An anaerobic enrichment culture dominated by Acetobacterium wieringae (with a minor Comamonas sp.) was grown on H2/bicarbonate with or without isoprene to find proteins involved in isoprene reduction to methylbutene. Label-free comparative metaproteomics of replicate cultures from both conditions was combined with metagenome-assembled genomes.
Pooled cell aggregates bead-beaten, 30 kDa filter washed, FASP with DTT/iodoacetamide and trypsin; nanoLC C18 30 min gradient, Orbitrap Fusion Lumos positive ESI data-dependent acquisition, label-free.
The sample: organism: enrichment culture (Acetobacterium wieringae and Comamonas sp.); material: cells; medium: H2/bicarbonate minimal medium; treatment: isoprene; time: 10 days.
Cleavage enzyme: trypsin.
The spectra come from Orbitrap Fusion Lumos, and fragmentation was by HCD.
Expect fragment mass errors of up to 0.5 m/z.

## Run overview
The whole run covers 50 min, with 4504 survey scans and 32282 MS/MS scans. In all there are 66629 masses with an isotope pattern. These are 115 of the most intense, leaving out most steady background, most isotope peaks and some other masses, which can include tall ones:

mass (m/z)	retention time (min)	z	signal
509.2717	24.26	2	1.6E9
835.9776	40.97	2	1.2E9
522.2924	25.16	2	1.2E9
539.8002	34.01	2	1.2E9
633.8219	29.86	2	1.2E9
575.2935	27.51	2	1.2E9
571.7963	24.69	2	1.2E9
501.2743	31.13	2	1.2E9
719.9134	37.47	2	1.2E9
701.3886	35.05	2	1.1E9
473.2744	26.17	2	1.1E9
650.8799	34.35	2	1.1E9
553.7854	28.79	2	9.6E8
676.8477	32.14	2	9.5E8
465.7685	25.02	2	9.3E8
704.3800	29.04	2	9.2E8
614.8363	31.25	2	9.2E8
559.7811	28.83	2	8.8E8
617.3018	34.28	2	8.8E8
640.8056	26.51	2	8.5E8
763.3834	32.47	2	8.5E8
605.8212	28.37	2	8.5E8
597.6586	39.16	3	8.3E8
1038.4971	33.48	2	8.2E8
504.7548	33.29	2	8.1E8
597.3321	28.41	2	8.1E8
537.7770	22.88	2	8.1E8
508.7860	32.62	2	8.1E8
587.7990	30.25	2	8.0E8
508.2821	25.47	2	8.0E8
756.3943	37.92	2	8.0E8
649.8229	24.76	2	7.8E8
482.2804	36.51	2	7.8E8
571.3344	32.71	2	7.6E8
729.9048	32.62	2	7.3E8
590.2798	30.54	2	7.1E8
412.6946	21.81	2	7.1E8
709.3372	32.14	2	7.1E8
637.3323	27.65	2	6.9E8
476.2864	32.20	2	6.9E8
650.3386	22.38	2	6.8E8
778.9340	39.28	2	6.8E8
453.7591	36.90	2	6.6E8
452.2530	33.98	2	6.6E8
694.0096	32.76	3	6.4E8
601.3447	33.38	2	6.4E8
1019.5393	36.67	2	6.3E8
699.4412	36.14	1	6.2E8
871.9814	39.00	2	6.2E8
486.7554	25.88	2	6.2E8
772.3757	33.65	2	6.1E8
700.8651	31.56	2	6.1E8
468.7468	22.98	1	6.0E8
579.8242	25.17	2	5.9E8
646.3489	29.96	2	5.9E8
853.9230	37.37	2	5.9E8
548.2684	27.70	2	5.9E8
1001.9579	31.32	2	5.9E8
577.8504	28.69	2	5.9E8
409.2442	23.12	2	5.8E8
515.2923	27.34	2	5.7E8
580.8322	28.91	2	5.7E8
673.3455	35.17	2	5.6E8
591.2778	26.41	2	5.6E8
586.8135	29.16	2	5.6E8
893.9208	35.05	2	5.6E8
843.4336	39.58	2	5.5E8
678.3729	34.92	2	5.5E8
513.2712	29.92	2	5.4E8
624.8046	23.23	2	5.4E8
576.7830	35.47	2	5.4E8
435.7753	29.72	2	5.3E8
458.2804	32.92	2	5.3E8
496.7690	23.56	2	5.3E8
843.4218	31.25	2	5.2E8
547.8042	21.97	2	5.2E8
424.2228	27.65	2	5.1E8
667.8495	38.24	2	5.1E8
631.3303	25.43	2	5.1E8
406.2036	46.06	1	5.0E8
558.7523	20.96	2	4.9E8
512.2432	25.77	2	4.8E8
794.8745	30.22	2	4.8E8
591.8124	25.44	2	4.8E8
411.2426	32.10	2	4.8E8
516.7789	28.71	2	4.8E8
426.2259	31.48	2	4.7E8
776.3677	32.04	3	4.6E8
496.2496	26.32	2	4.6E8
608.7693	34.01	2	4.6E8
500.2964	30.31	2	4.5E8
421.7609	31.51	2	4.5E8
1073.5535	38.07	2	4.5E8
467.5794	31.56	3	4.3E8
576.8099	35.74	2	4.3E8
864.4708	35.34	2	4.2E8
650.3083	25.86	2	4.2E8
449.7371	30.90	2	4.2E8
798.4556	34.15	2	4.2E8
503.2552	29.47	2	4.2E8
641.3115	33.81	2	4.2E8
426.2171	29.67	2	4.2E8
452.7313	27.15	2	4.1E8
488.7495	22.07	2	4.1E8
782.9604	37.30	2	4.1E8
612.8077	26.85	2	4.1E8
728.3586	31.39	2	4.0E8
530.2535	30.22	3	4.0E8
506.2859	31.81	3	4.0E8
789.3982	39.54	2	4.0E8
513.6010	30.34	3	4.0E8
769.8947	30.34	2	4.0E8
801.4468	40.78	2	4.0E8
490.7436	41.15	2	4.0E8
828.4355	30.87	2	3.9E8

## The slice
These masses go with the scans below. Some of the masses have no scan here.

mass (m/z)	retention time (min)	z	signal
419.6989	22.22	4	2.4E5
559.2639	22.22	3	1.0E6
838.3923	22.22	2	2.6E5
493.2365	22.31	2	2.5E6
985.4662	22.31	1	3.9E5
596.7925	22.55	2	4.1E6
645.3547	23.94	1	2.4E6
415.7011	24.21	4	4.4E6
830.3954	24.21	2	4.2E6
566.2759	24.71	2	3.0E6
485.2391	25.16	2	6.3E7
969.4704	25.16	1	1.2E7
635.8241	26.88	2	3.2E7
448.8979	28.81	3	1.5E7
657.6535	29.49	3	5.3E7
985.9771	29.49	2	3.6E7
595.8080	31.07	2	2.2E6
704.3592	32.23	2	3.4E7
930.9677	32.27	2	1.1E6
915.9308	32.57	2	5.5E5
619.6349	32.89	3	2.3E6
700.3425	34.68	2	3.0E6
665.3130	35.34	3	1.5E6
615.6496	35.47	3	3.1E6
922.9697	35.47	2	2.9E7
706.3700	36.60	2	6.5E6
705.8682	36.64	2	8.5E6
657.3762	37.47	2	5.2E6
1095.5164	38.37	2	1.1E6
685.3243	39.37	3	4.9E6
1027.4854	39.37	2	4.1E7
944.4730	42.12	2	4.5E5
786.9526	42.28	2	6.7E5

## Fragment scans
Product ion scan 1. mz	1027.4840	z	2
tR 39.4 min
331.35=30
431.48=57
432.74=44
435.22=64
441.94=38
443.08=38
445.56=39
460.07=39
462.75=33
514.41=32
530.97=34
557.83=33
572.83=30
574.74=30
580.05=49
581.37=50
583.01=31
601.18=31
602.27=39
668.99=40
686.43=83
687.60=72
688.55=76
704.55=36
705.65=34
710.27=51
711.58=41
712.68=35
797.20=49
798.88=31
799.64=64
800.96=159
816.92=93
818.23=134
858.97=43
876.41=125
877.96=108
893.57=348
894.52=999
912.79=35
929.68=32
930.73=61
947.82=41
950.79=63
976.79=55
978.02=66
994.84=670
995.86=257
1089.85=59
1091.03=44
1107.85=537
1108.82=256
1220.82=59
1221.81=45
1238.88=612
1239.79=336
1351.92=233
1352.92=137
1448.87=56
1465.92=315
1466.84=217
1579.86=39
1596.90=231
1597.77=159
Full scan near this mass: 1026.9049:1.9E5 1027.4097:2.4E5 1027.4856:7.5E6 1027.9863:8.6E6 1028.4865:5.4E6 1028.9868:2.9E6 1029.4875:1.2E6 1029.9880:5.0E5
Putative peptide: SEAGLMNLMLTPSMNTSEK
ID confidence: 90%
Assignments: 686.43 b7-NH3+ | 799.64 b8-NH3+ | 893.57 y8+ | 929.68 b9-H2O+ | 930.73 b9-NH3+ | 947.82 b9+ | 976.79 y9-H2O+ | 994.84 y9+ | 995.86 y9+ isotope | 1089.85 y10-H2O+ | 1091.03 y10-H2O+ isotope | 1107.85 y10+ | 1108.82 y10+ isotope | 1220.82 y11-H2O+ | 1238.88 y11+ | 1239.79 y11+ isotope | 1351.92 y12+ | 1352.92 y12+ isotope | 1465.92 y13+ | 1466.84 y13+ isotope | 1579.86 y14-NH3+ | 1596.90 y14+ | 1597.77 y14+ isotope

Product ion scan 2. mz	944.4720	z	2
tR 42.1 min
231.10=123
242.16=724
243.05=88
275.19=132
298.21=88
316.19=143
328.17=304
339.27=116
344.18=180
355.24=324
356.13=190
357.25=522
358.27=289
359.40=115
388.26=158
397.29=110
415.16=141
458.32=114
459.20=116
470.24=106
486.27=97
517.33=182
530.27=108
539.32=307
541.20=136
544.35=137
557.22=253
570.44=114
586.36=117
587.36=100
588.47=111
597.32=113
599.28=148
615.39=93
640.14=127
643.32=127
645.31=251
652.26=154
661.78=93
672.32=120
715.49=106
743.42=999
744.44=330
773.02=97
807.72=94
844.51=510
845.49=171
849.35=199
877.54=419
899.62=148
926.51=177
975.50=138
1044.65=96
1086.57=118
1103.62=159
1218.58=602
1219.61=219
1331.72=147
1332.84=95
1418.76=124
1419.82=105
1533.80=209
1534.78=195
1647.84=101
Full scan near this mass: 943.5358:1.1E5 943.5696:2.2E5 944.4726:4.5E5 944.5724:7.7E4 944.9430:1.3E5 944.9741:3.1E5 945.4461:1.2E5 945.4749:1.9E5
Putative peptide: [Carbamyl]-VVIDSLDQMTPEELQK
ID confidence: 80%
Assignments: 242.16 b2+ | 275.19 y2+ | 355.24 b3+ | 388.26 y3+ | 470.24 b4+ | 517.33 y4+ | 539.32 b5-H2O+ | 557.22 b5+ | 743.42 y6+ | 744.44 y6+ isotope | 844.51 y7+ | 845.49 y7+ isotope | 975.50 y8+ | 1044.65 b9+ | 1086.57 y9-NH3+ | 1103.62 y9+ | 1218.58 y10+ | 1219.61 y10+ isotope | 1331.72 y11+ | 1332.84 y11+ isotope | 1418.76 y12+ | 1419.82 y12+ isotope | 1533.80 y13+ | 1534.78 y13+ isotope

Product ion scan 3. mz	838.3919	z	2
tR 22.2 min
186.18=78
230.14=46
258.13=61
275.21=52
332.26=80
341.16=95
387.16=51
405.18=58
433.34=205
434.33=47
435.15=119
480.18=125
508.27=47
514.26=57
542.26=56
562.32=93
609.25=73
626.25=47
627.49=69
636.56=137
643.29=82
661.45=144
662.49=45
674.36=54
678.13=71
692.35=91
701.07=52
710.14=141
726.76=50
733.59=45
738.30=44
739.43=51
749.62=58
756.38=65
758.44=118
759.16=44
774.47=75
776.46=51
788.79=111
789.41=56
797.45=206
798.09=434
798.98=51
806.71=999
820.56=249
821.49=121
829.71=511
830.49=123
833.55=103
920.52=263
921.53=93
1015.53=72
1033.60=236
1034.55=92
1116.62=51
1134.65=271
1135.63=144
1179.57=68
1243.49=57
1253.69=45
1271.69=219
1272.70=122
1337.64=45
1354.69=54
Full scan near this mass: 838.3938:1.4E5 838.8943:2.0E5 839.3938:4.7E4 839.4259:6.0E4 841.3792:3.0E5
Putative peptide: C[Carbamidomethyl]PM[Oxidation]HTISGDVETGKK
ID confidence: 99%
Assignments: 230.14 a2+ | 258.13 b2+ | 275.21 y2+ | 332.26 y3+ | 387.16 b3-H2O+ | 405.18 b3+ | 433.34 y4+ | 434.33 y4+ isotope | 514.26 a4+ | 542.26 b4+ | 562.32 y5+ | 626.25 b5-NH3+ | 636.56 y12++ | 643.29 b5+ | 661.45 y6+ | 662.49 y6+ isotope | 710.14 y13++ | 738.30 b6-H2O+ | 756.38 b6+ | 758.44 y7-H2O+ or y14++ | 776.46 y7+ | 829.71 precursor-H2O++ | 833.55 y8+ | 920.52 y9+ | 921.53 y9+ isotope | 1033.60 y10+ | 1034.55 y10+ isotope | 1116.62 y11-H2O+ | 1134.65 y11+ | 1135.63 y11+ isotope | 1243.49 b11+ | 1253.69 y12-H2O+ | 1271.69 y12+ | 1272.70 y12+ isotope

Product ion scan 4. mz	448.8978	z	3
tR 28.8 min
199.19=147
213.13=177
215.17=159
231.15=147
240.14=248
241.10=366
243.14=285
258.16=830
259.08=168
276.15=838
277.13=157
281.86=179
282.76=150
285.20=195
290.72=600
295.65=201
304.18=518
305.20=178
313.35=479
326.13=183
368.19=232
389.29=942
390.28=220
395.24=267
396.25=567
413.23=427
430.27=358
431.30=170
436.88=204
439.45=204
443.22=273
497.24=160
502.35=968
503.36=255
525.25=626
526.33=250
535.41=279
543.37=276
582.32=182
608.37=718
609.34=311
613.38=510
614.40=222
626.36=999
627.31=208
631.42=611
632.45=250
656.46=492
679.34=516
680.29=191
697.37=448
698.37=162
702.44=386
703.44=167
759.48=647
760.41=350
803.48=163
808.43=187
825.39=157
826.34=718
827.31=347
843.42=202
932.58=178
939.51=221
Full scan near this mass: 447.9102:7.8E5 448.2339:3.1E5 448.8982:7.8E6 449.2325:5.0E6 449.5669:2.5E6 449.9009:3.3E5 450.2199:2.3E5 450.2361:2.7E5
Putative peptide: QFHETAELLEK
ID confidence: 99%
Assignments: 258.16 b2-H2O+ or y2-H2O+ | 276.15 y2+ or b2+ | 389.29 y3+ | 390.28 y3+ isotope | 395.24 b3-H2O+ | 413.23 b3+ | 443.22 precursor-H2O+++ | 502.35 y4+ | 503.36 y4+ isotope | 525.25 b4-NH3+ | 526.33 b4-NH3+ isotope | 535.41 b9++ or y9++ | 631.42 y5+ | 632.45 y5+ isotope | 702.44 y6+ | 703.44 y6+ isotope | 803.48 y7+ | 825.39 b7-H2O+ | 843.42 b7+ | 932.58 y8+

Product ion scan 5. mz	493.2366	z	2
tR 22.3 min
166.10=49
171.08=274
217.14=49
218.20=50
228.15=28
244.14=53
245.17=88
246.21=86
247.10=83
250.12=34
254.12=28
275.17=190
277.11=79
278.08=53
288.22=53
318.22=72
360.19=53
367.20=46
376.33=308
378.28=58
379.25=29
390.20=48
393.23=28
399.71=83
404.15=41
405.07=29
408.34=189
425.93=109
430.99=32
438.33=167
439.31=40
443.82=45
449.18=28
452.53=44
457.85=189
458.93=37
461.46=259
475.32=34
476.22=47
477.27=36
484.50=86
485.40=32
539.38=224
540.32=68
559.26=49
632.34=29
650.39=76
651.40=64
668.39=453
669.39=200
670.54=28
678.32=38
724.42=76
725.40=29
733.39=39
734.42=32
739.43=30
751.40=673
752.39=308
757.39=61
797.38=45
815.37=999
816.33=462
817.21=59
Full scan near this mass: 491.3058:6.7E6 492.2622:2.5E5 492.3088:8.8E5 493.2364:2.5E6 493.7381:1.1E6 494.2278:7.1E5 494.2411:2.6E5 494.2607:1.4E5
Putative peptide: AVM[Oxidation]ETYGAK
ID confidence: 99%
Assignments: 171.08 b2+ | 218.20 y2+ | 275.17 y3+ | 318.22 b3+ | 408.34 y7++ | 438.33 y4+ | 439.31 y4+ isotope | 457.85 y8++ | 484.50 precursor-H2O++ | 539.38 y5+ | 540.32 y5+ isotope | 650.39 y6-H2O+ | 668.39 y6+ | 669.39 y6+ isotope | 797.38 y7-H2O+ | 815.37 y7+ | 816.33 y7+ isotope

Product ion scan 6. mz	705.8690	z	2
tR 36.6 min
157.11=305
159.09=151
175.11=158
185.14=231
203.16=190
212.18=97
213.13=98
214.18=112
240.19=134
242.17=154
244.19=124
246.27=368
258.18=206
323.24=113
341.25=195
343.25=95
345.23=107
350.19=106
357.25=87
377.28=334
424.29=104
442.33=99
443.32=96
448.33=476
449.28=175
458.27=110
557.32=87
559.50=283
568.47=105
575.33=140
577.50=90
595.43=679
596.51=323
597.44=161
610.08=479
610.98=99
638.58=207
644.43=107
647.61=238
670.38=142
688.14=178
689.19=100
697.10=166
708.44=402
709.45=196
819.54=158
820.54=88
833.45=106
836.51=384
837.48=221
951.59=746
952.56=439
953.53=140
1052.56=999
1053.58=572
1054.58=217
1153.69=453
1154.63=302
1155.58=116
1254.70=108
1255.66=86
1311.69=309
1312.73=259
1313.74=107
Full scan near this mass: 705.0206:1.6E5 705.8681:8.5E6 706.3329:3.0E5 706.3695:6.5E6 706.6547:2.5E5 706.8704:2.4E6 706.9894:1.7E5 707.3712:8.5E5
Putative peptide: VGTTTDQIFAMVK
ID confidence: 99%
Assignments: 157.11 b2+ | 240.19 b3-H2O+ | 246.27 y2+ | 258.18 b3+ | 341.25 b4-H2O+ | 377.28 y3+ | 442.33 b5-H2O+ | 448.33 y4+ | 449.28 y4+ isotope | 557.32 b6-H2O+ | 575.33 b6+ | 595.43 y5+ | 596.51 y5+ isotope | 697.10 precursor-H2O++ | 708.44 y6+ | 709.45 y6+ isotope | 836.51 y7+ | 837.48 y7+ isotope | 951.59 y8+ | 952.56 y8+ isotope | 1052.56 y9+ | 1053.58 y9+ isotope | 1153.69 y10+ | 1154.63 y10+ isotope | 1254.70 y11+ | 1255.66 y11+ isotope | 1311.69 y12+ | 1312.73 y12+ isotope

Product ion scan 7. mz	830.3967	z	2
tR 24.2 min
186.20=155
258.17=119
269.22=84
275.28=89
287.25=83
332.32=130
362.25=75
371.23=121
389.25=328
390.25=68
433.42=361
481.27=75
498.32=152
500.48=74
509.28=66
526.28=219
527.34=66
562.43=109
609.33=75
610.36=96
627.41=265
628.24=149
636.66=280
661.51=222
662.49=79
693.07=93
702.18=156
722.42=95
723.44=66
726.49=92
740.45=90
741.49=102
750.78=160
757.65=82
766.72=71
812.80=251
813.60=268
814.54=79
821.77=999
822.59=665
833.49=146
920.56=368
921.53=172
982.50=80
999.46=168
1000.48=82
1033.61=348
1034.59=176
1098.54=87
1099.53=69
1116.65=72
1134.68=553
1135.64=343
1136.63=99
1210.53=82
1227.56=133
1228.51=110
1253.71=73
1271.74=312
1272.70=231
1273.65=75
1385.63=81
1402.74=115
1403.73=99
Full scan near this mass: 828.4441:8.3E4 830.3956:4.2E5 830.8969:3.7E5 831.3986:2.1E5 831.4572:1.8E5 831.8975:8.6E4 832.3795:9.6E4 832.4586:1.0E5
Against scan 3, the neutral mass is about 15.99 Da lighter. Recurring here: that scan's y5+, y6+, y8+, y9+, y10+, y11+, y12+ and y12++. Moved by the same mass: that scan's b3+ to 389.25, b4+ to 526.28, b5+ to 627.41, b6+ to 740.45, b11+ to 1227.56.
Putative peptide: C[Carbamidomethyl]PMHTISGDVETGKK
ID confidence: 99%
Assignments: 258.17 b2+ | 275.28 y2+ | 332.32 y3+ | 371.23 b3-H2O+ | 389.25 b3+ | 390.25 b3+ isotope | 433.42 y4+ | 498.32 a4+ | 500.48 b9++ | 509.28 b4-NH3+ | 526.28 b4+ | 527.34 b4+ isotope | 562.43 y5+ | 609.33 b5-H2O+ | 627.41 b5+ | 636.66 y12++ | 661.51 y6+ | 662.49 y6+ isotope | 702.18 y13++ | 722.42 b6-H2O+ | 740.45 b6+ | 741.49 y14-H2O++ | 757.65 b14++ | 821.77 precursor-H2O++ | 833.49 y8+ | 920.56 y9+ | 921.53 y9+ isotope | 999.46 b9+ | 1000.48 b9+ isotope | 1033.61 y10+ | 1034.59 y10+ isotope | 1098.54 b10+ | 1099.53 b10+ isotope | 1116.65 y11-H2O+ | 1134.68 y11+ | 1135.64 y11+ isotope | 1227.56 b11+ | 1228.51 b11+ isotope | 1253.71 y12-H2O+ | 1271.74 y12+ | 1272.70 y12+ isotope | 1385.63 b13+ | 1402.74 y13+ | 1403.73 y13+ isotope

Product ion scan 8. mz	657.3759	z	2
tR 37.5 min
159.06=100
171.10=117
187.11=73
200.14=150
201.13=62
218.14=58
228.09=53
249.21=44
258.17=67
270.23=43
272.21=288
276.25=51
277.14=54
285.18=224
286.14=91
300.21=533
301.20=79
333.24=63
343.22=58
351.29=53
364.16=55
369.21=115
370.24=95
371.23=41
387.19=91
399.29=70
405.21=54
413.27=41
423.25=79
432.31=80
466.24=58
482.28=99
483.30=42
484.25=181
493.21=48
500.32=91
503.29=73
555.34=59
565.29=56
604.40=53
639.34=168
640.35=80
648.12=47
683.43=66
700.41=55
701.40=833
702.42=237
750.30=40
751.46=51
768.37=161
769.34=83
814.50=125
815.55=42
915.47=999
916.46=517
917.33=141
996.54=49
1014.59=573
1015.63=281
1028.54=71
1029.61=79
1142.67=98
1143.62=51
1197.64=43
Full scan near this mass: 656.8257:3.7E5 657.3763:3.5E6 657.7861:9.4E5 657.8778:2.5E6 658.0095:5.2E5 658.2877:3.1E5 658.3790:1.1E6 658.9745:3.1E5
Putative peptide: IWVTLPTAVDAK
ID confidence: 99%
Assignments: 159.06 immonium W | 200.14 y2-H2O+ | 218.14 y2+ | 272.21 a2+ | 300.21 b2+ | 333.24 y3+ | 351.29 y7++ | 399.29 b3+ | 432.31 y4+ | 482.28 b4-H2O+ | 500.32 b4+ | 503.29 y5+ | 604.40 y6+ | 683.43 y7-H2O+ | 701.40 y7+ | 702.42 y7+ isotope | 814.50 y8+ | 815.55 y8+ isotope | 915.47 y9+ | 916.46 y9+ isotope | 996.54 y10-H2O+ | 1014.59 y10+ | 1015.63 y10+ isotope

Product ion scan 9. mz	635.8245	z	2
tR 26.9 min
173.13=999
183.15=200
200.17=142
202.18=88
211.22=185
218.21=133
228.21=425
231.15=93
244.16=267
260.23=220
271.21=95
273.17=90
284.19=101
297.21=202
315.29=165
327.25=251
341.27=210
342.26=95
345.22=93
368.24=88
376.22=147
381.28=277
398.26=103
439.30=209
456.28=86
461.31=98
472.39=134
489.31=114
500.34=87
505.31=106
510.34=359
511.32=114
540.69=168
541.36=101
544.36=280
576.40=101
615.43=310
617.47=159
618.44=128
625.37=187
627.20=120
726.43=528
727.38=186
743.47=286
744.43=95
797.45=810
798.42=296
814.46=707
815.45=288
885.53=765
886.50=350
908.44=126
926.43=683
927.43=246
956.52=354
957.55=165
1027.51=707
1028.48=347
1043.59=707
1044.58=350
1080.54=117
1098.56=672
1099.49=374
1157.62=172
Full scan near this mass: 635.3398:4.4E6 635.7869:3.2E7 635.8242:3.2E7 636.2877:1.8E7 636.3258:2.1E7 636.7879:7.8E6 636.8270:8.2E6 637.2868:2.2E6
Putative peptide: LNSAAAQAYYAK
ID confidence: 99%
Assignments: 200.17 a2+ or y2-H2O+ | 211.22 b2-NH3+ | 218.21 y2+ | 228.21 b2+ | 297.21 b3-H2O+ | 315.29 b3+ | 368.24 b4-H2O+ | 381.28 y3+ | 439.30 b5-H2O+ | 500.34 a6+ | 510.34 b6-H2O+ | 544.36 y4+ | 615.43 y5+ | 726.43 y6-NH3+ | 743.47 y6+ | 744.43 y6+ isotope | 814.46 y7+ | 815.45 y7+ isotope | 885.53 y8+ | 886.50 y8+ isotope | 956.52 y9+ | 957.55 y9+ isotope | 1043.59 y10+ | 1044.58 y10+ isotope | 1157.62 y11+

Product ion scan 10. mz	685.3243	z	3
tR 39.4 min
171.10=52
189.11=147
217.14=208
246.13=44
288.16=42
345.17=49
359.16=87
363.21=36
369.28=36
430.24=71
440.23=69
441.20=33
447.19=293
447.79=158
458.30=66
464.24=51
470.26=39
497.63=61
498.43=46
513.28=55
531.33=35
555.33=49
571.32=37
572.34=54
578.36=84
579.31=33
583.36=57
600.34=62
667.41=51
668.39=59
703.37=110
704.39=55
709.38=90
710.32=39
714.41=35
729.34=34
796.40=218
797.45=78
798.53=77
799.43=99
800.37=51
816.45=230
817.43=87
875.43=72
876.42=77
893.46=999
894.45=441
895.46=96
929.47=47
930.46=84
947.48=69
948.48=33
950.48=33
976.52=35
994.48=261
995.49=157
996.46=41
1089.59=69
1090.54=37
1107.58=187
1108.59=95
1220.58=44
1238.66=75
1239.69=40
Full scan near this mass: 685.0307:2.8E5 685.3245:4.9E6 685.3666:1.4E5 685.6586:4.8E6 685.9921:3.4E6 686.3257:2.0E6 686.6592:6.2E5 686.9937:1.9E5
The same neutral mass as scan 1, at another charge and at about the same time. Recurring here: scan 1's b9+, y8+, y9+, y10+ and y11+.
Putative peptide: SEAGLMNLMLTPSMNTSEK
ID confidence: 99%
Assignments: 189.11 a2+ | 217.14 b2+ | 288.16 b3+ | 345.17 b4+ | 363.21 y3+ | 430.24 a5+ | 440.23 b5-H2O+ | 447.19 y4-NH3+ or y8++ | 458.30 b5+ | 464.24 y4+ | 571.32 b6-H2O+ | 578.36 y5+ | 579.31 y5+ isotope | 667.41 y12-H2O++ | 703.37 b7+ | 704.39 b7+ isotope | 709.38 y6+ | 710.32 y6+ isotope | 796.40 y7+ | 797.45 y7+ isotope | 816.45 b8+ | 817.43 b8+ isotope | 876.42 y8-NH3+ | 893.46 y8+ | 894.45 y8+ isotope | 929.47 b9-H2O+ | 930.46 b9-NH3+ | 947.48 b9+ | 948.48 b9+ isotope | 976.52 y9-H2O+ | 994.48 y9+ | 995.49 y9+ isotope | 1089.59 y10-H2O+ | 1107.58 y10+ | 1108.59 y10+ isotope | 1220.58 y11-H2O+ | 1238.66 y11+ | 1239.69 y11+ isotope

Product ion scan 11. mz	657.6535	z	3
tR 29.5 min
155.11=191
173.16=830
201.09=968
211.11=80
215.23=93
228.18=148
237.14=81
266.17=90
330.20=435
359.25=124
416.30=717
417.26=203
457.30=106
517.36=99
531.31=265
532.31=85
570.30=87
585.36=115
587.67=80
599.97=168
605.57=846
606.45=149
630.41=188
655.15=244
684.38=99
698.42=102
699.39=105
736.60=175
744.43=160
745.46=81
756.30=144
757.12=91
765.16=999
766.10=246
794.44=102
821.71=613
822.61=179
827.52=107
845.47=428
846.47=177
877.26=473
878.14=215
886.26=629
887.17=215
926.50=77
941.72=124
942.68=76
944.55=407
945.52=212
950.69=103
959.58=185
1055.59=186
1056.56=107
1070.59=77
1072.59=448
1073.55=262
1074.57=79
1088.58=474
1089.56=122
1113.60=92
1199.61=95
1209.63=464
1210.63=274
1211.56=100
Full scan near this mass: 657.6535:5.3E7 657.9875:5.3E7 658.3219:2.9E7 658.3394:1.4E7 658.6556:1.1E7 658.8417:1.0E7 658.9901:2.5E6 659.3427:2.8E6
Putative peptide: AEELGYVHQVTNVDGPDK
ID confidence: 99%
Assignments: 173.16 a2+ | 201.09 b2+ | 266.17 y5++ | 330.20 b3+ | 359.25 y3+ | 416.30 y4+ | 417.26 y4+ isotope | 531.31 y5+ | 532.31 y5+ isotope | 605.57 y11++ | 630.41 y6+ | 655.15 y12++ | 736.60 y13++ | 744.43 y7+ | 745.46 y7+ isotope | 765.16 y14++ | 821.71 y15++ | 845.47 y8+ | 846.47 y8+ isotope | 886.26 y16++ | 926.50 y9-H2O+ | 944.55 y9+ | 945.52 y9+ isotope | 950.69 y17++ | 1055.59 y10-NH3+ | 1056.56 y10-NH3+ isotope | 1072.59 y10+ | 1073.55 y10+ isotope | 1209.63 y11+ | 1210.63 y11+ isotope

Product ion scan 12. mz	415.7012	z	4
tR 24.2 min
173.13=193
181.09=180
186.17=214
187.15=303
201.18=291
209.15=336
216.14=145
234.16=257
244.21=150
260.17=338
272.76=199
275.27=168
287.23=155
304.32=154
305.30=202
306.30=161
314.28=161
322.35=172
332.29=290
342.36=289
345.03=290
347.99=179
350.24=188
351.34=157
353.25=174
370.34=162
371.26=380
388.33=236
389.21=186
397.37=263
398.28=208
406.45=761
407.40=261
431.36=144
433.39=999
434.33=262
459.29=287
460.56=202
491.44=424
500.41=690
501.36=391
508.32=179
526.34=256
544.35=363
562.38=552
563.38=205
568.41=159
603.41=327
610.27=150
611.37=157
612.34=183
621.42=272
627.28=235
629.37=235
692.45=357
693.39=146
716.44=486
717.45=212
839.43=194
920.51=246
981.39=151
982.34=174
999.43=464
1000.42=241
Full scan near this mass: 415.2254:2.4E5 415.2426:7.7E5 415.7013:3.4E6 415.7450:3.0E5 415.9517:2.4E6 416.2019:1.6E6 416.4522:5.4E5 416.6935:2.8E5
The same neutral mass as scan 7, in a different charge state and at about the same time. Shared peaks include that scan's b5+, b9+, b9++, y2+, y3+, y4+, y5+ and y9+.
Putative peptide: C[Carbamidomethyl]PMHTISGDVETGKK
ID confidence: 99%
Assignments: 275.27 y2+ | 314.28 b5++ or y3-H2O+ | 332.29 y3+ | 433.39 y4+ | 434.33 y4+ isotope | 491.44 b9-H2O++ | 500.41 b9++ | 508.32 b4-H2O+ or y10-H2O++ | 526.34 b4+ | 562.38 y5+ | 563.38 y5+ isotope | 627.28 b5+ | 920.51 y9+ | 999.43 b9+ | 1000.42 b9+ isotope

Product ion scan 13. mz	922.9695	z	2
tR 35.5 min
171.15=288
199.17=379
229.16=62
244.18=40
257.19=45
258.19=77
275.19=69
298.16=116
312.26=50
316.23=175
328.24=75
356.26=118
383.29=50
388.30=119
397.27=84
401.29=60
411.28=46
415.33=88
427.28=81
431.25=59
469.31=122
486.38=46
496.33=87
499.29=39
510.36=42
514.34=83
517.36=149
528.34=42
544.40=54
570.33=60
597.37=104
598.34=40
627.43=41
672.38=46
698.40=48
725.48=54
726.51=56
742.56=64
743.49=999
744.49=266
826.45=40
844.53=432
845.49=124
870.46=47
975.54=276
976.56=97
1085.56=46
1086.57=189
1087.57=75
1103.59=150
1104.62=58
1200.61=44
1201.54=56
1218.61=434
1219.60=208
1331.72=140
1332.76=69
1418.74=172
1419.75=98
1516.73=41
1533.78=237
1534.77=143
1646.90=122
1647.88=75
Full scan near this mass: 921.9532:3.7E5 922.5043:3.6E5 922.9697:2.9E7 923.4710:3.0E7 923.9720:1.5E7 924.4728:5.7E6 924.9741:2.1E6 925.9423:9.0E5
Putative peptide: VVIDSLDQMTPEELQK
ID confidence: 99%
Assignments: 171.15 a2+ | 199.17 b2+ | 257.19 y2-H2O+ | 258.19 y2-NH3+ | 275.19 y2+ | 312.26 b3+ | 388.30 y3+ | 427.28 b4+ | 486.38 a5+ | 496.33 b5-H2O+ | 499.29 y4-H2O+ | 514.34 b5+ | 517.36 y4+ | 627.43 b6+ | 725.48 y6-H2O+ | 726.51 y6-NH3+ | 742.56 b7+ | 743.49 y6+ | 744.49 y6+ isotope | 826.45 y7-H2O+ | 844.53 y7+ | 845.49 y7+ isotope | 870.46 b8+ | 975.54 y8+ | 976.56 y8+ isotope | 1086.57 y9-NH3+ | 1087.57 y9-NH3+ isotope | 1103.59 y9+ | 1104.62 y9+ isotope | 1200.61 y10-H2O+ | 1201.54 y10-NH3+ | 1218.61 y10+ | 1219.60 y10+ isotope | 1331.72 y11+ | 1332.76 y11+ isotope | 1418.74 y12+ | 1419.75 y12+ isotope | 1516.73 y13-NH3+ | 1533.78 y13+ | 1534.77 y13+ isotope | 1646.90 y14+ | 1647.88 y14+ isotope

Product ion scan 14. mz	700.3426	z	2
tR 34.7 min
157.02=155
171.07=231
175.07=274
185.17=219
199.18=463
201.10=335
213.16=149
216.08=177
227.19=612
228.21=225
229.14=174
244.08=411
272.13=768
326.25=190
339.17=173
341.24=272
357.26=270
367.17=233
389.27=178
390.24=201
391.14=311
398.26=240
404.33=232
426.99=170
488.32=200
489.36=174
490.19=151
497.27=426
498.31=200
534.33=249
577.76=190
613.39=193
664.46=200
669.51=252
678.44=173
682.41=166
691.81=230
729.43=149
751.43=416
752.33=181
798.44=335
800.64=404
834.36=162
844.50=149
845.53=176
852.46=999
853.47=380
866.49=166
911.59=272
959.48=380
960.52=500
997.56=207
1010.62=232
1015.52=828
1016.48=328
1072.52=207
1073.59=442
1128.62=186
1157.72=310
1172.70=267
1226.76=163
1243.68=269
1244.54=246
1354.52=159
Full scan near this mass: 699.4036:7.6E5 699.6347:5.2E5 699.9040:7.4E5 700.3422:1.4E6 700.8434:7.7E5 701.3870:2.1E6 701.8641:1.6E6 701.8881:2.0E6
Putative peptide: GVDLYTSMEGSLK
ID confidence: 98%
Assignments: 157.02 b2+ | 244.08 a3+ | 272.13 b3+ | 357.26 a4+ | 367.17 b4-H2O+ or y7-H2O++ | 404.33 y4+ | 426.99 y8++ | 664.46 y6+ | 751.43 y7+ | 752.33 y7+ isotope | 852.46 y8+ | 853.47 y8+ isotope | 1015.52 y9+ | 1016.48 y9+ isotope | 1128.62 y10+ | 1243.68 y11+ | 1244.54 y11+ isotope

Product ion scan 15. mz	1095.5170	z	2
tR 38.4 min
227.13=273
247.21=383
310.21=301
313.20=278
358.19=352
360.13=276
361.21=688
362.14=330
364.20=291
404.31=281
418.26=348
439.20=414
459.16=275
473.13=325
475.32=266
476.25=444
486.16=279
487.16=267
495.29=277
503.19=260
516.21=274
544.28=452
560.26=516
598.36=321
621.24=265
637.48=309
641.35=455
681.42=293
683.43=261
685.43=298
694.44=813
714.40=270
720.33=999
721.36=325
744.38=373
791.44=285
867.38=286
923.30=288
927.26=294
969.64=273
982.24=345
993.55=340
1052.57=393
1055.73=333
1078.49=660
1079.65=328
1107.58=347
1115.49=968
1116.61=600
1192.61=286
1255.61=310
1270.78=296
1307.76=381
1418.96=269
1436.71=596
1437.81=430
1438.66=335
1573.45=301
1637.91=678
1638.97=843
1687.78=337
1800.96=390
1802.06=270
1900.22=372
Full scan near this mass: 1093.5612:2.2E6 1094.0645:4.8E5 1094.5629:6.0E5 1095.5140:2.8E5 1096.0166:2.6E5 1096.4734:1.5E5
Putative peptide: GGYTDFIEAENGEIALAEYK
ID confidence: 90%
Assignments: 310.21 y2+ | 361.21 b4-H2O+ | 439.20 y3+ | 476.25 b5-H2O+ | 641.35 b6+ | 694.44 y6+ | 993.55 y9+ | 1107.58 y10+ | 1307.76 y12+ | 1436.71 y13+ | 1437.81 y13+ isotope

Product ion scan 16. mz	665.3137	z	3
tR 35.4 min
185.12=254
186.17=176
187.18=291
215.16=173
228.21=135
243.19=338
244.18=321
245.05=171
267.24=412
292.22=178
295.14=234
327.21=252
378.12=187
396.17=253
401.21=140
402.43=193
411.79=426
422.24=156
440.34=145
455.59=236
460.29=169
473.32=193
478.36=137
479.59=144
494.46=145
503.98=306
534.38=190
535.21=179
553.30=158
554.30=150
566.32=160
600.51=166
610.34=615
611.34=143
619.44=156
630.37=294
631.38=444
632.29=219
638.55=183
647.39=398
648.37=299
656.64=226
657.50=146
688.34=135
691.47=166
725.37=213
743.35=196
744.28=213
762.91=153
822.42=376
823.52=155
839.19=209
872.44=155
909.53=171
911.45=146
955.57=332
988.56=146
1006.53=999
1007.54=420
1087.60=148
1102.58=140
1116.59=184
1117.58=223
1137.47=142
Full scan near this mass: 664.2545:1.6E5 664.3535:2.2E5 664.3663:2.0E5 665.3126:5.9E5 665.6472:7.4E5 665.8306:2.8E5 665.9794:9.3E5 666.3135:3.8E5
Putative peptide: MYTLGSGFMPSPN[Deamidated]HAGGLR
ID confidence: 95%
Assignments: 267.24 a2+ | 295.14 b2+ | 327.21 y3-H2O+ or b6++ | 378.12 b3-H2O+ | 396.17 b3+ | 411.79 y8++ | 473.32 y5+ | 503.98 y10++ | 534.38 b10-H2O++ | 566.32 b5+ | 610.34 y6+ | 611.34 y6+ isotope | 725.37 y7+ | 743.35 y15++ | 822.42 y8+ | 823.52 y8+ isotope | 909.53 y9+ | 1006.53 y10+ | 1007.54 y10+ isotope | 1137.47 y11+

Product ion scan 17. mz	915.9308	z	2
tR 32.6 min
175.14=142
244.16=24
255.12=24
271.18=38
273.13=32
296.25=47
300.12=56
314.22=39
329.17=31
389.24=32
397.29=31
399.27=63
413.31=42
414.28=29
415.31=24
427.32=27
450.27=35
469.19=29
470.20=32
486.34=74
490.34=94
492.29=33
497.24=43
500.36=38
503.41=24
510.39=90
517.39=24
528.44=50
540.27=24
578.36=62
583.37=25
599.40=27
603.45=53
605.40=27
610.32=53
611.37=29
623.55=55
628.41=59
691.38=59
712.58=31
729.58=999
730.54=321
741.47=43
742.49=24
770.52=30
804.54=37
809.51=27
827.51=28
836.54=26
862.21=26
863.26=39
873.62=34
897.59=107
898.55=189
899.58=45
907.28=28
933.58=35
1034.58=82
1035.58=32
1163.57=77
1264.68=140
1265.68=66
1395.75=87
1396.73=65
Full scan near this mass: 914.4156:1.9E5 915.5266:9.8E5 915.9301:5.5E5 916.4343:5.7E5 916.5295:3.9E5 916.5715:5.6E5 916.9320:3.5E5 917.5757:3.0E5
Putative peptide: GNTYMTETELIQTSSR
ID confidence: 99%
Assignments: 175.14 y1+ | 244.16 y2-H2O+ | 255.12 b3-H2O+ | 273.13 b3+ | 450.27 y4+ | 578.36 y5+ | 691.38 y6+ | 804.54 y7+ | 898.55 b8+ | 899.58 b8+ isotope | 933.58 y8+ | 1034.58 y9+ | 1035.58 y9+ isotope | 1163.57 y10+ | 1264.68 y11+ | 1265.68 y11+ isotope | 1395.75 y12+ | 1396.73 y12+ isotope

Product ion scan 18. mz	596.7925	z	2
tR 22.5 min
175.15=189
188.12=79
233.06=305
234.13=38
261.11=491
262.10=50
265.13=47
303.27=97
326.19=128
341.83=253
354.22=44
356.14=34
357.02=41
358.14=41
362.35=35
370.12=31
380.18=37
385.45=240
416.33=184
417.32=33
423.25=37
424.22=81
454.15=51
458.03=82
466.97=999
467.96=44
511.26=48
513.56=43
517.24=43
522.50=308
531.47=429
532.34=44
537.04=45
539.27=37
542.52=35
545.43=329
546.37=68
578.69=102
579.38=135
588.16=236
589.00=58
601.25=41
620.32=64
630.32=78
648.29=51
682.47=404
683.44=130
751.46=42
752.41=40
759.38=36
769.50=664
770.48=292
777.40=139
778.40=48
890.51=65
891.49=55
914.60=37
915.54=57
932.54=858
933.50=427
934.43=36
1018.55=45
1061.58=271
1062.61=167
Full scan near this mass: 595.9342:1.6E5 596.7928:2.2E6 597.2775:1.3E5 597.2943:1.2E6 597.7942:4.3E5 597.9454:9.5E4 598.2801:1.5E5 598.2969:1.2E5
Putative peptide: MEYSHEIKR
ID confidence: 99%
Assignments: 175.15 y1+ | 233.06 a2+ | 261.11 b2+ | 303.27 y2+ | 341.83 y5++ | 385.45 y6++ | 416.33 y3+ | 417.32 y3+ isotope | 424.22 b3+ | 458.03 y7-H2O++ | 466.97 y7++ | 511.26 b4+ | 522.50 y8-H2O++ | 531.47 y8++ | 545.43 y4+ | 546.37 y4+ isotope | 588.16 precursor-H2O++ | 620.32 a5+ | 630.32 b5-H2O+ | 648.29 b5+ | 682.47 y5+ | 683.44 y5+ isotope | 751.46 y6-H2O+ | 759.38 b6-H2O+ | 769.50 y6+ | 770.48 y6+ isotope | 777.40 b6+ | 778.40 b6+ isotope | 890.51 b7+ | 914.60 y7-H2O+ | 915.54 y7-NH3+ | 932.54 y7+ | 933.50 y7+ isotope | 1018.55 b8+ | 1061.58 y8+ | 1062.61 y8+ isotope

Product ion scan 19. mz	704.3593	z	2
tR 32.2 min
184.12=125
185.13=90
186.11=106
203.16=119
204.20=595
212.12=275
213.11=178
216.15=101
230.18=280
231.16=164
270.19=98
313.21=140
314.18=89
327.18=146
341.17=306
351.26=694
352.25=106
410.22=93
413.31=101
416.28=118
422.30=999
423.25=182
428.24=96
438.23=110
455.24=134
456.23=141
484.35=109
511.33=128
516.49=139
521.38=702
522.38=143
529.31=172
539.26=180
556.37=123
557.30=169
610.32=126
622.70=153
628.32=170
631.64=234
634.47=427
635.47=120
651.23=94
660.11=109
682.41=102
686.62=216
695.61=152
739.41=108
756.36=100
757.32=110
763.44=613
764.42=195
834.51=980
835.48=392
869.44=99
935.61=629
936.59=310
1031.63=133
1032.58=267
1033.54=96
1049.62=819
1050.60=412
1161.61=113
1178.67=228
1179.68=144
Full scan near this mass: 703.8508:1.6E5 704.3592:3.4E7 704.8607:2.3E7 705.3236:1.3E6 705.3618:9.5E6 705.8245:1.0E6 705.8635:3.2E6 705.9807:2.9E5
Putative peptide: AGTENTAEIVAFGK
ID confidence: 99%
Assignments: 186.11 y2-H2O+ | 204.20 y2+ | 212.12 b3-H2O+ | 230.18 b3+ | 341.17 b4-H2O+ | 351.26 y3+ | 352.25 y3+ isotope | 422.30 y4+ | 423.25 y4+ isotope | 455.24 b5-H2O+ | 456.23 b5-NH3+ | 521.38 y5+ | 522.38 y5+ isotope | 556.37 b6-H2O+ | 557.30 b6-NH3+ | 628.32 b7-NH3+ | 634.47 y6+ | 635.47 y6+ isotope | 695.61 precursor-H2O++ | 756.36 b8-H2O+ | 757.32 b8-NH3+ | 763.44 y7+ | 764.42 y7+ isotope | 834.51 y8+ | 835.48 y8+ isotope | 869.44 b9-H2O+ | 935.61 y9+ | 936.59 y9+ isotope | 1031.63 y10-H2O+ | 1032.58 y10-NH3+ | 1033.54 y10-NH3+ isotope | 1049.62 y10+ | 1050.60 y10+ isotope | 1161.61 y11-NH3+ | 1178.67 y11+ | 1179.68 y11+ isotope

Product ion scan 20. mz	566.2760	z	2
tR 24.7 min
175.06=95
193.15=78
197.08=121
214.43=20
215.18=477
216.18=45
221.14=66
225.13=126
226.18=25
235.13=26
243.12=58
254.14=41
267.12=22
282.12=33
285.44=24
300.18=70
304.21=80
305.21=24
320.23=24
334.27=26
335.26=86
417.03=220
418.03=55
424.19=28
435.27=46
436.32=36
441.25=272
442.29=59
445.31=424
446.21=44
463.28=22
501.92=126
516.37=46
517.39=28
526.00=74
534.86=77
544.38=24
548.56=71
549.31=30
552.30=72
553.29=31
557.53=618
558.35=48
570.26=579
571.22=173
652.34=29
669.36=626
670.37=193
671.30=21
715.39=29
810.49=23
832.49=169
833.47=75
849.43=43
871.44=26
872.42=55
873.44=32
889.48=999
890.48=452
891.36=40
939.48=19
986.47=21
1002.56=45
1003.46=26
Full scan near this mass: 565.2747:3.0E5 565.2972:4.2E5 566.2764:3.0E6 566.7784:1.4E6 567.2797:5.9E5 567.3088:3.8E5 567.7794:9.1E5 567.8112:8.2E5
Putative peptide: ELGYVEHER
ID confidence: 99%
Assignments: 175.06 y1+ | 215.18 a2+ | 225.13 b2-H2O+ | 243.12 b2+ | 282.12 b3-H2O+ | 300.18 b3+ | 304.21 y2+ | 335.26 y5++ | 417.03 y6++ | 424.19 y3-NH3+ | 435.27 a4+ | 441.25 y3+ | 442.29 y3+ isotope | 445.31 y7++ | 463.28 b4+ | 501.92 y8++ | 544.38 b5-H2O+ | 552.30 y4-H2O+ | 557.53 precursor-H2O++ | 570.26 y4+ | 571.22 y4+ isotope | 652.34 y5-NH3+ | 669.36 y5+ | 670.37 y5+ isotope | 810.49 b7-H2O+ | 832.49 y6+ | 833.47 y6+ isotope | 871.44 y7-H2O+ | 872.42 y7-NH3+ | 873.44 y7-NH3+ isotope | 889.48 y7+ | 890.48 y7+ isotope | 939.48 b8-H2O+ | 1002.56 y8+ | 1003.46 y8+ isotope

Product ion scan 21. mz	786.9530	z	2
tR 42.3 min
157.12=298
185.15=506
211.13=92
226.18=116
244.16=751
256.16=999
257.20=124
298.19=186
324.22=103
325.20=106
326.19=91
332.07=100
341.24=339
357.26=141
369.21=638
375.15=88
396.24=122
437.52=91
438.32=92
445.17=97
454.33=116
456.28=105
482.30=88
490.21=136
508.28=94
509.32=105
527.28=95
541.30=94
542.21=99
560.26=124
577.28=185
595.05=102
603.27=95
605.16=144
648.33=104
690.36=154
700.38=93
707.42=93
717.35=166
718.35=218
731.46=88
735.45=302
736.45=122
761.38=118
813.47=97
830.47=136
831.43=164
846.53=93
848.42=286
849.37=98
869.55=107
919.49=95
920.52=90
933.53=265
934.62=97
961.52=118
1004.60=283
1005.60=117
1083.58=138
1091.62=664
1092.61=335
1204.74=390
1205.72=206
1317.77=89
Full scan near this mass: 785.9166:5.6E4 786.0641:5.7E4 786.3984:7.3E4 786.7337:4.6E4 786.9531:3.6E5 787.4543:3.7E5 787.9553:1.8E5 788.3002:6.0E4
Putative peptide: AIALLSASDFNLIPK
ID confidence: 99%
Assignments: 157.12 a2+ | 185.15 b2+ | 226.18 y2-H2O+ | 244.16 y2+ | 256.16 b3+ | 341.24 a4+ | 357.26 y3+ | 369.21 b4+ | 454.33 a5+ | 482.30 b5+ | 541.30 a6+ | 731.46 y6+ | 846.53 y7+ | 933.53 y8+ | 934.62 y8+ isotope | 961.52 a10+ | 1004.60 y9+ | 1005.60 y9+ isotope | 1091.62 y10+ | 1092.61 y10+ isotope | 1204.74 y11+ | 1205.72 y11+ isotope | 1317.77 y12+

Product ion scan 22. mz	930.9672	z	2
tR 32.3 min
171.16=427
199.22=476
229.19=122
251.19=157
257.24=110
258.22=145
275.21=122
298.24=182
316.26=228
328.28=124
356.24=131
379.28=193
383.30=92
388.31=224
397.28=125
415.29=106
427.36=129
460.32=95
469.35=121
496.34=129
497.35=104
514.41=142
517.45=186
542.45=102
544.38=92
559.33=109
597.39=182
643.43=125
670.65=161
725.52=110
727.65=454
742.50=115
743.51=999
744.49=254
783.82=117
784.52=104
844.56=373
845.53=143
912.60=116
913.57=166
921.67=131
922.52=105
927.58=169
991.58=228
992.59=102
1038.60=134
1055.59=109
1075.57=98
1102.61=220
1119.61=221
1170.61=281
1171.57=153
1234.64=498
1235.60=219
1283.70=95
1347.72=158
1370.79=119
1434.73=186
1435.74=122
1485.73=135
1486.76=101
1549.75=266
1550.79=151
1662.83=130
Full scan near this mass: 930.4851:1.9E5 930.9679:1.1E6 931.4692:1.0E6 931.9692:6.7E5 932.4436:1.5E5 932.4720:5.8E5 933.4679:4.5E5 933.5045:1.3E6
Relative to scan 13, this peptide measures about 16.00 Da heavier. Recurring here: scan 13's b4+, b5+, b7+, y2+, y3+, y4+, y6+ and y7+. Shifted by that mass: that scan's y8+ to 991.58, y9+ to 1119.61, y10+ to 1234.64, y11+ to 1347.72, y12+ to 1434.73.
Putative peptide: VVIDSLDQM[Oxidation]TPEELQK
ID confidence: 99%
Assignments: 171.16 a2+ | 199.22 b2+ | 257.24 y2-H2O+ | 258.22 y2-NH3+ | 275.21 y2+ | 388.31 y3+ | 427.36 b4+ | 496.34 b5-H2O+ | 514.41 b5+ | 517.45 y4+ | 742.50 b7+ | 743.51 y6+ | 744.49 y6+ isotope | 844.56 y7+ | 845.53 y7+ isotope | 991.58 y8+ | 992.59 y8+ isotope | 1102.61 y9-NH3+ | 1119.61 y9+ | 1234.64 y10+ | 1235.60 y10+ isotope | 1347.72 y11+ | 1434.73 y12+ | 1435.74 y12+ isotope | 1549.75 y13+ | 1550.79 y13+ isotope | 1662.83 y14+

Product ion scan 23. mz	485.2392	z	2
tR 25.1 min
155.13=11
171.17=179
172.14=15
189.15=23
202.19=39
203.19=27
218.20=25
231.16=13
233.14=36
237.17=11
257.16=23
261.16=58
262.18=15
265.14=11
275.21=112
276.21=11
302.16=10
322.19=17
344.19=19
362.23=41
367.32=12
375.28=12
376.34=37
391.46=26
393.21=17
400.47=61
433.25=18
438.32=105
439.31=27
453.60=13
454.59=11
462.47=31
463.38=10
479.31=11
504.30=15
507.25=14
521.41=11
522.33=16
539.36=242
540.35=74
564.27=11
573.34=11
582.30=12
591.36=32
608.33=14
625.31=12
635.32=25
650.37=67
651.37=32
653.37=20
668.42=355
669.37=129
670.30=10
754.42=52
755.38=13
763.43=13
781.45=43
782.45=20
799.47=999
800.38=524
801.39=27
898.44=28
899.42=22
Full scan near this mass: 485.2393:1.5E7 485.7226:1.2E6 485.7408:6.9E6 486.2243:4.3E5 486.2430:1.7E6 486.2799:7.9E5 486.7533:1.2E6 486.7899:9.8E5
Against scan 5, the neutral mass is about 15.99 Da lighter. Recurring here: that scan's b2+, y2+, y3+, y4+, y5+ and y6+. Moved by the same mass, divided by the ion's charge: scan 5's y7+ to 799.47, y7++ to 400.47.
Putative peptide: AVMETYGAK
ID confidence: 99%
Assignments: 171.17 b2+ | 218.20 y2+ | 257.16 y3-H2O+ | 275.21 y3+ | 400.47 y7++ | 438.32 y4+ | 439.31 y4+ isotope | 539.36 y5+ | 540.35 y5+ isotope | 650.37 y6-H2O+ | 668.42 y6+ | 669.37 y6+ isotope | 781.45 y7-H2O+ | 799.47 y7+ | 800.38 y7+ isotope | 898.44 y8+

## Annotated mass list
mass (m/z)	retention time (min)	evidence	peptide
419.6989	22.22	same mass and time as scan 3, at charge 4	C[Carbamidomethyl]PM[Oxidation]HTISGDVETGKK
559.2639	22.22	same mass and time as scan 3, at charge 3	C[Carbamidomethyl]PM[Oxidation]HTISGDVETGKK
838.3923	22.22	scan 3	C[Carbamidomethyl]PM[Oxidation]HTISGDVETGKK
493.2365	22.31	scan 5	AVM[Oxidation]ETYGAK
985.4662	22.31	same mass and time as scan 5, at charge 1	AVM[Oxidation]ETYGAK
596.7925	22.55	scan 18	MEYSHEIKR
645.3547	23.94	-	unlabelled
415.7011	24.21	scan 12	C[Carbamidomethyl]PMHTISGDVETGKK
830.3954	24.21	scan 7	C[Carbamidomethyl]PMHTISGDVETGKK
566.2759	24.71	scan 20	ELGYVEHER
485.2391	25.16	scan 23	AVMETYGAK
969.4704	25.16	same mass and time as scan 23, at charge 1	AVMETYGAK
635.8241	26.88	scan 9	LNSAAAQAYYAK
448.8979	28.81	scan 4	QFHETAELLEK
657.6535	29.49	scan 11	AEELGYVHQVTNVDGPDK
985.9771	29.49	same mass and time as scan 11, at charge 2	AEELGYVHQVTNVDGPDK
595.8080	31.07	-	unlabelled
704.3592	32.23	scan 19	AGTENTAEIVAFGK
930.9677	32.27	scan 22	VVIDSLDQM[Oxidation]TPEELQK
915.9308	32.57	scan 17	GNTYMTETELIQTSSR
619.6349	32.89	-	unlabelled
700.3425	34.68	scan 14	GVDLYTSMEGSLK
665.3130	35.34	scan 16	MYTLGSGFMPSPN[Deamidated]HAGGLR
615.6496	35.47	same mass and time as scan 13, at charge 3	VVIDSLDQMTPEELQK
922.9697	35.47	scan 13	VVIDSLDQMTPEELQK
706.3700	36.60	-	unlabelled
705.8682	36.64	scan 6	VGTTTDQIFAMVK
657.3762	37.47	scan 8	IWVTLPTAVDAK
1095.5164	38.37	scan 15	GGYTDFIEAENGEIALAEYK
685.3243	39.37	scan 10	SEAGLMNLMLTPSMNTSEK
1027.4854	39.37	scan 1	SEAGLMNLMLTPSMNTSEK
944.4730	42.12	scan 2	[Carbamyl]-VVIDSLDQMTPEELQK (uncertain)
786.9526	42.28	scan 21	AIALLSASDFNLIPK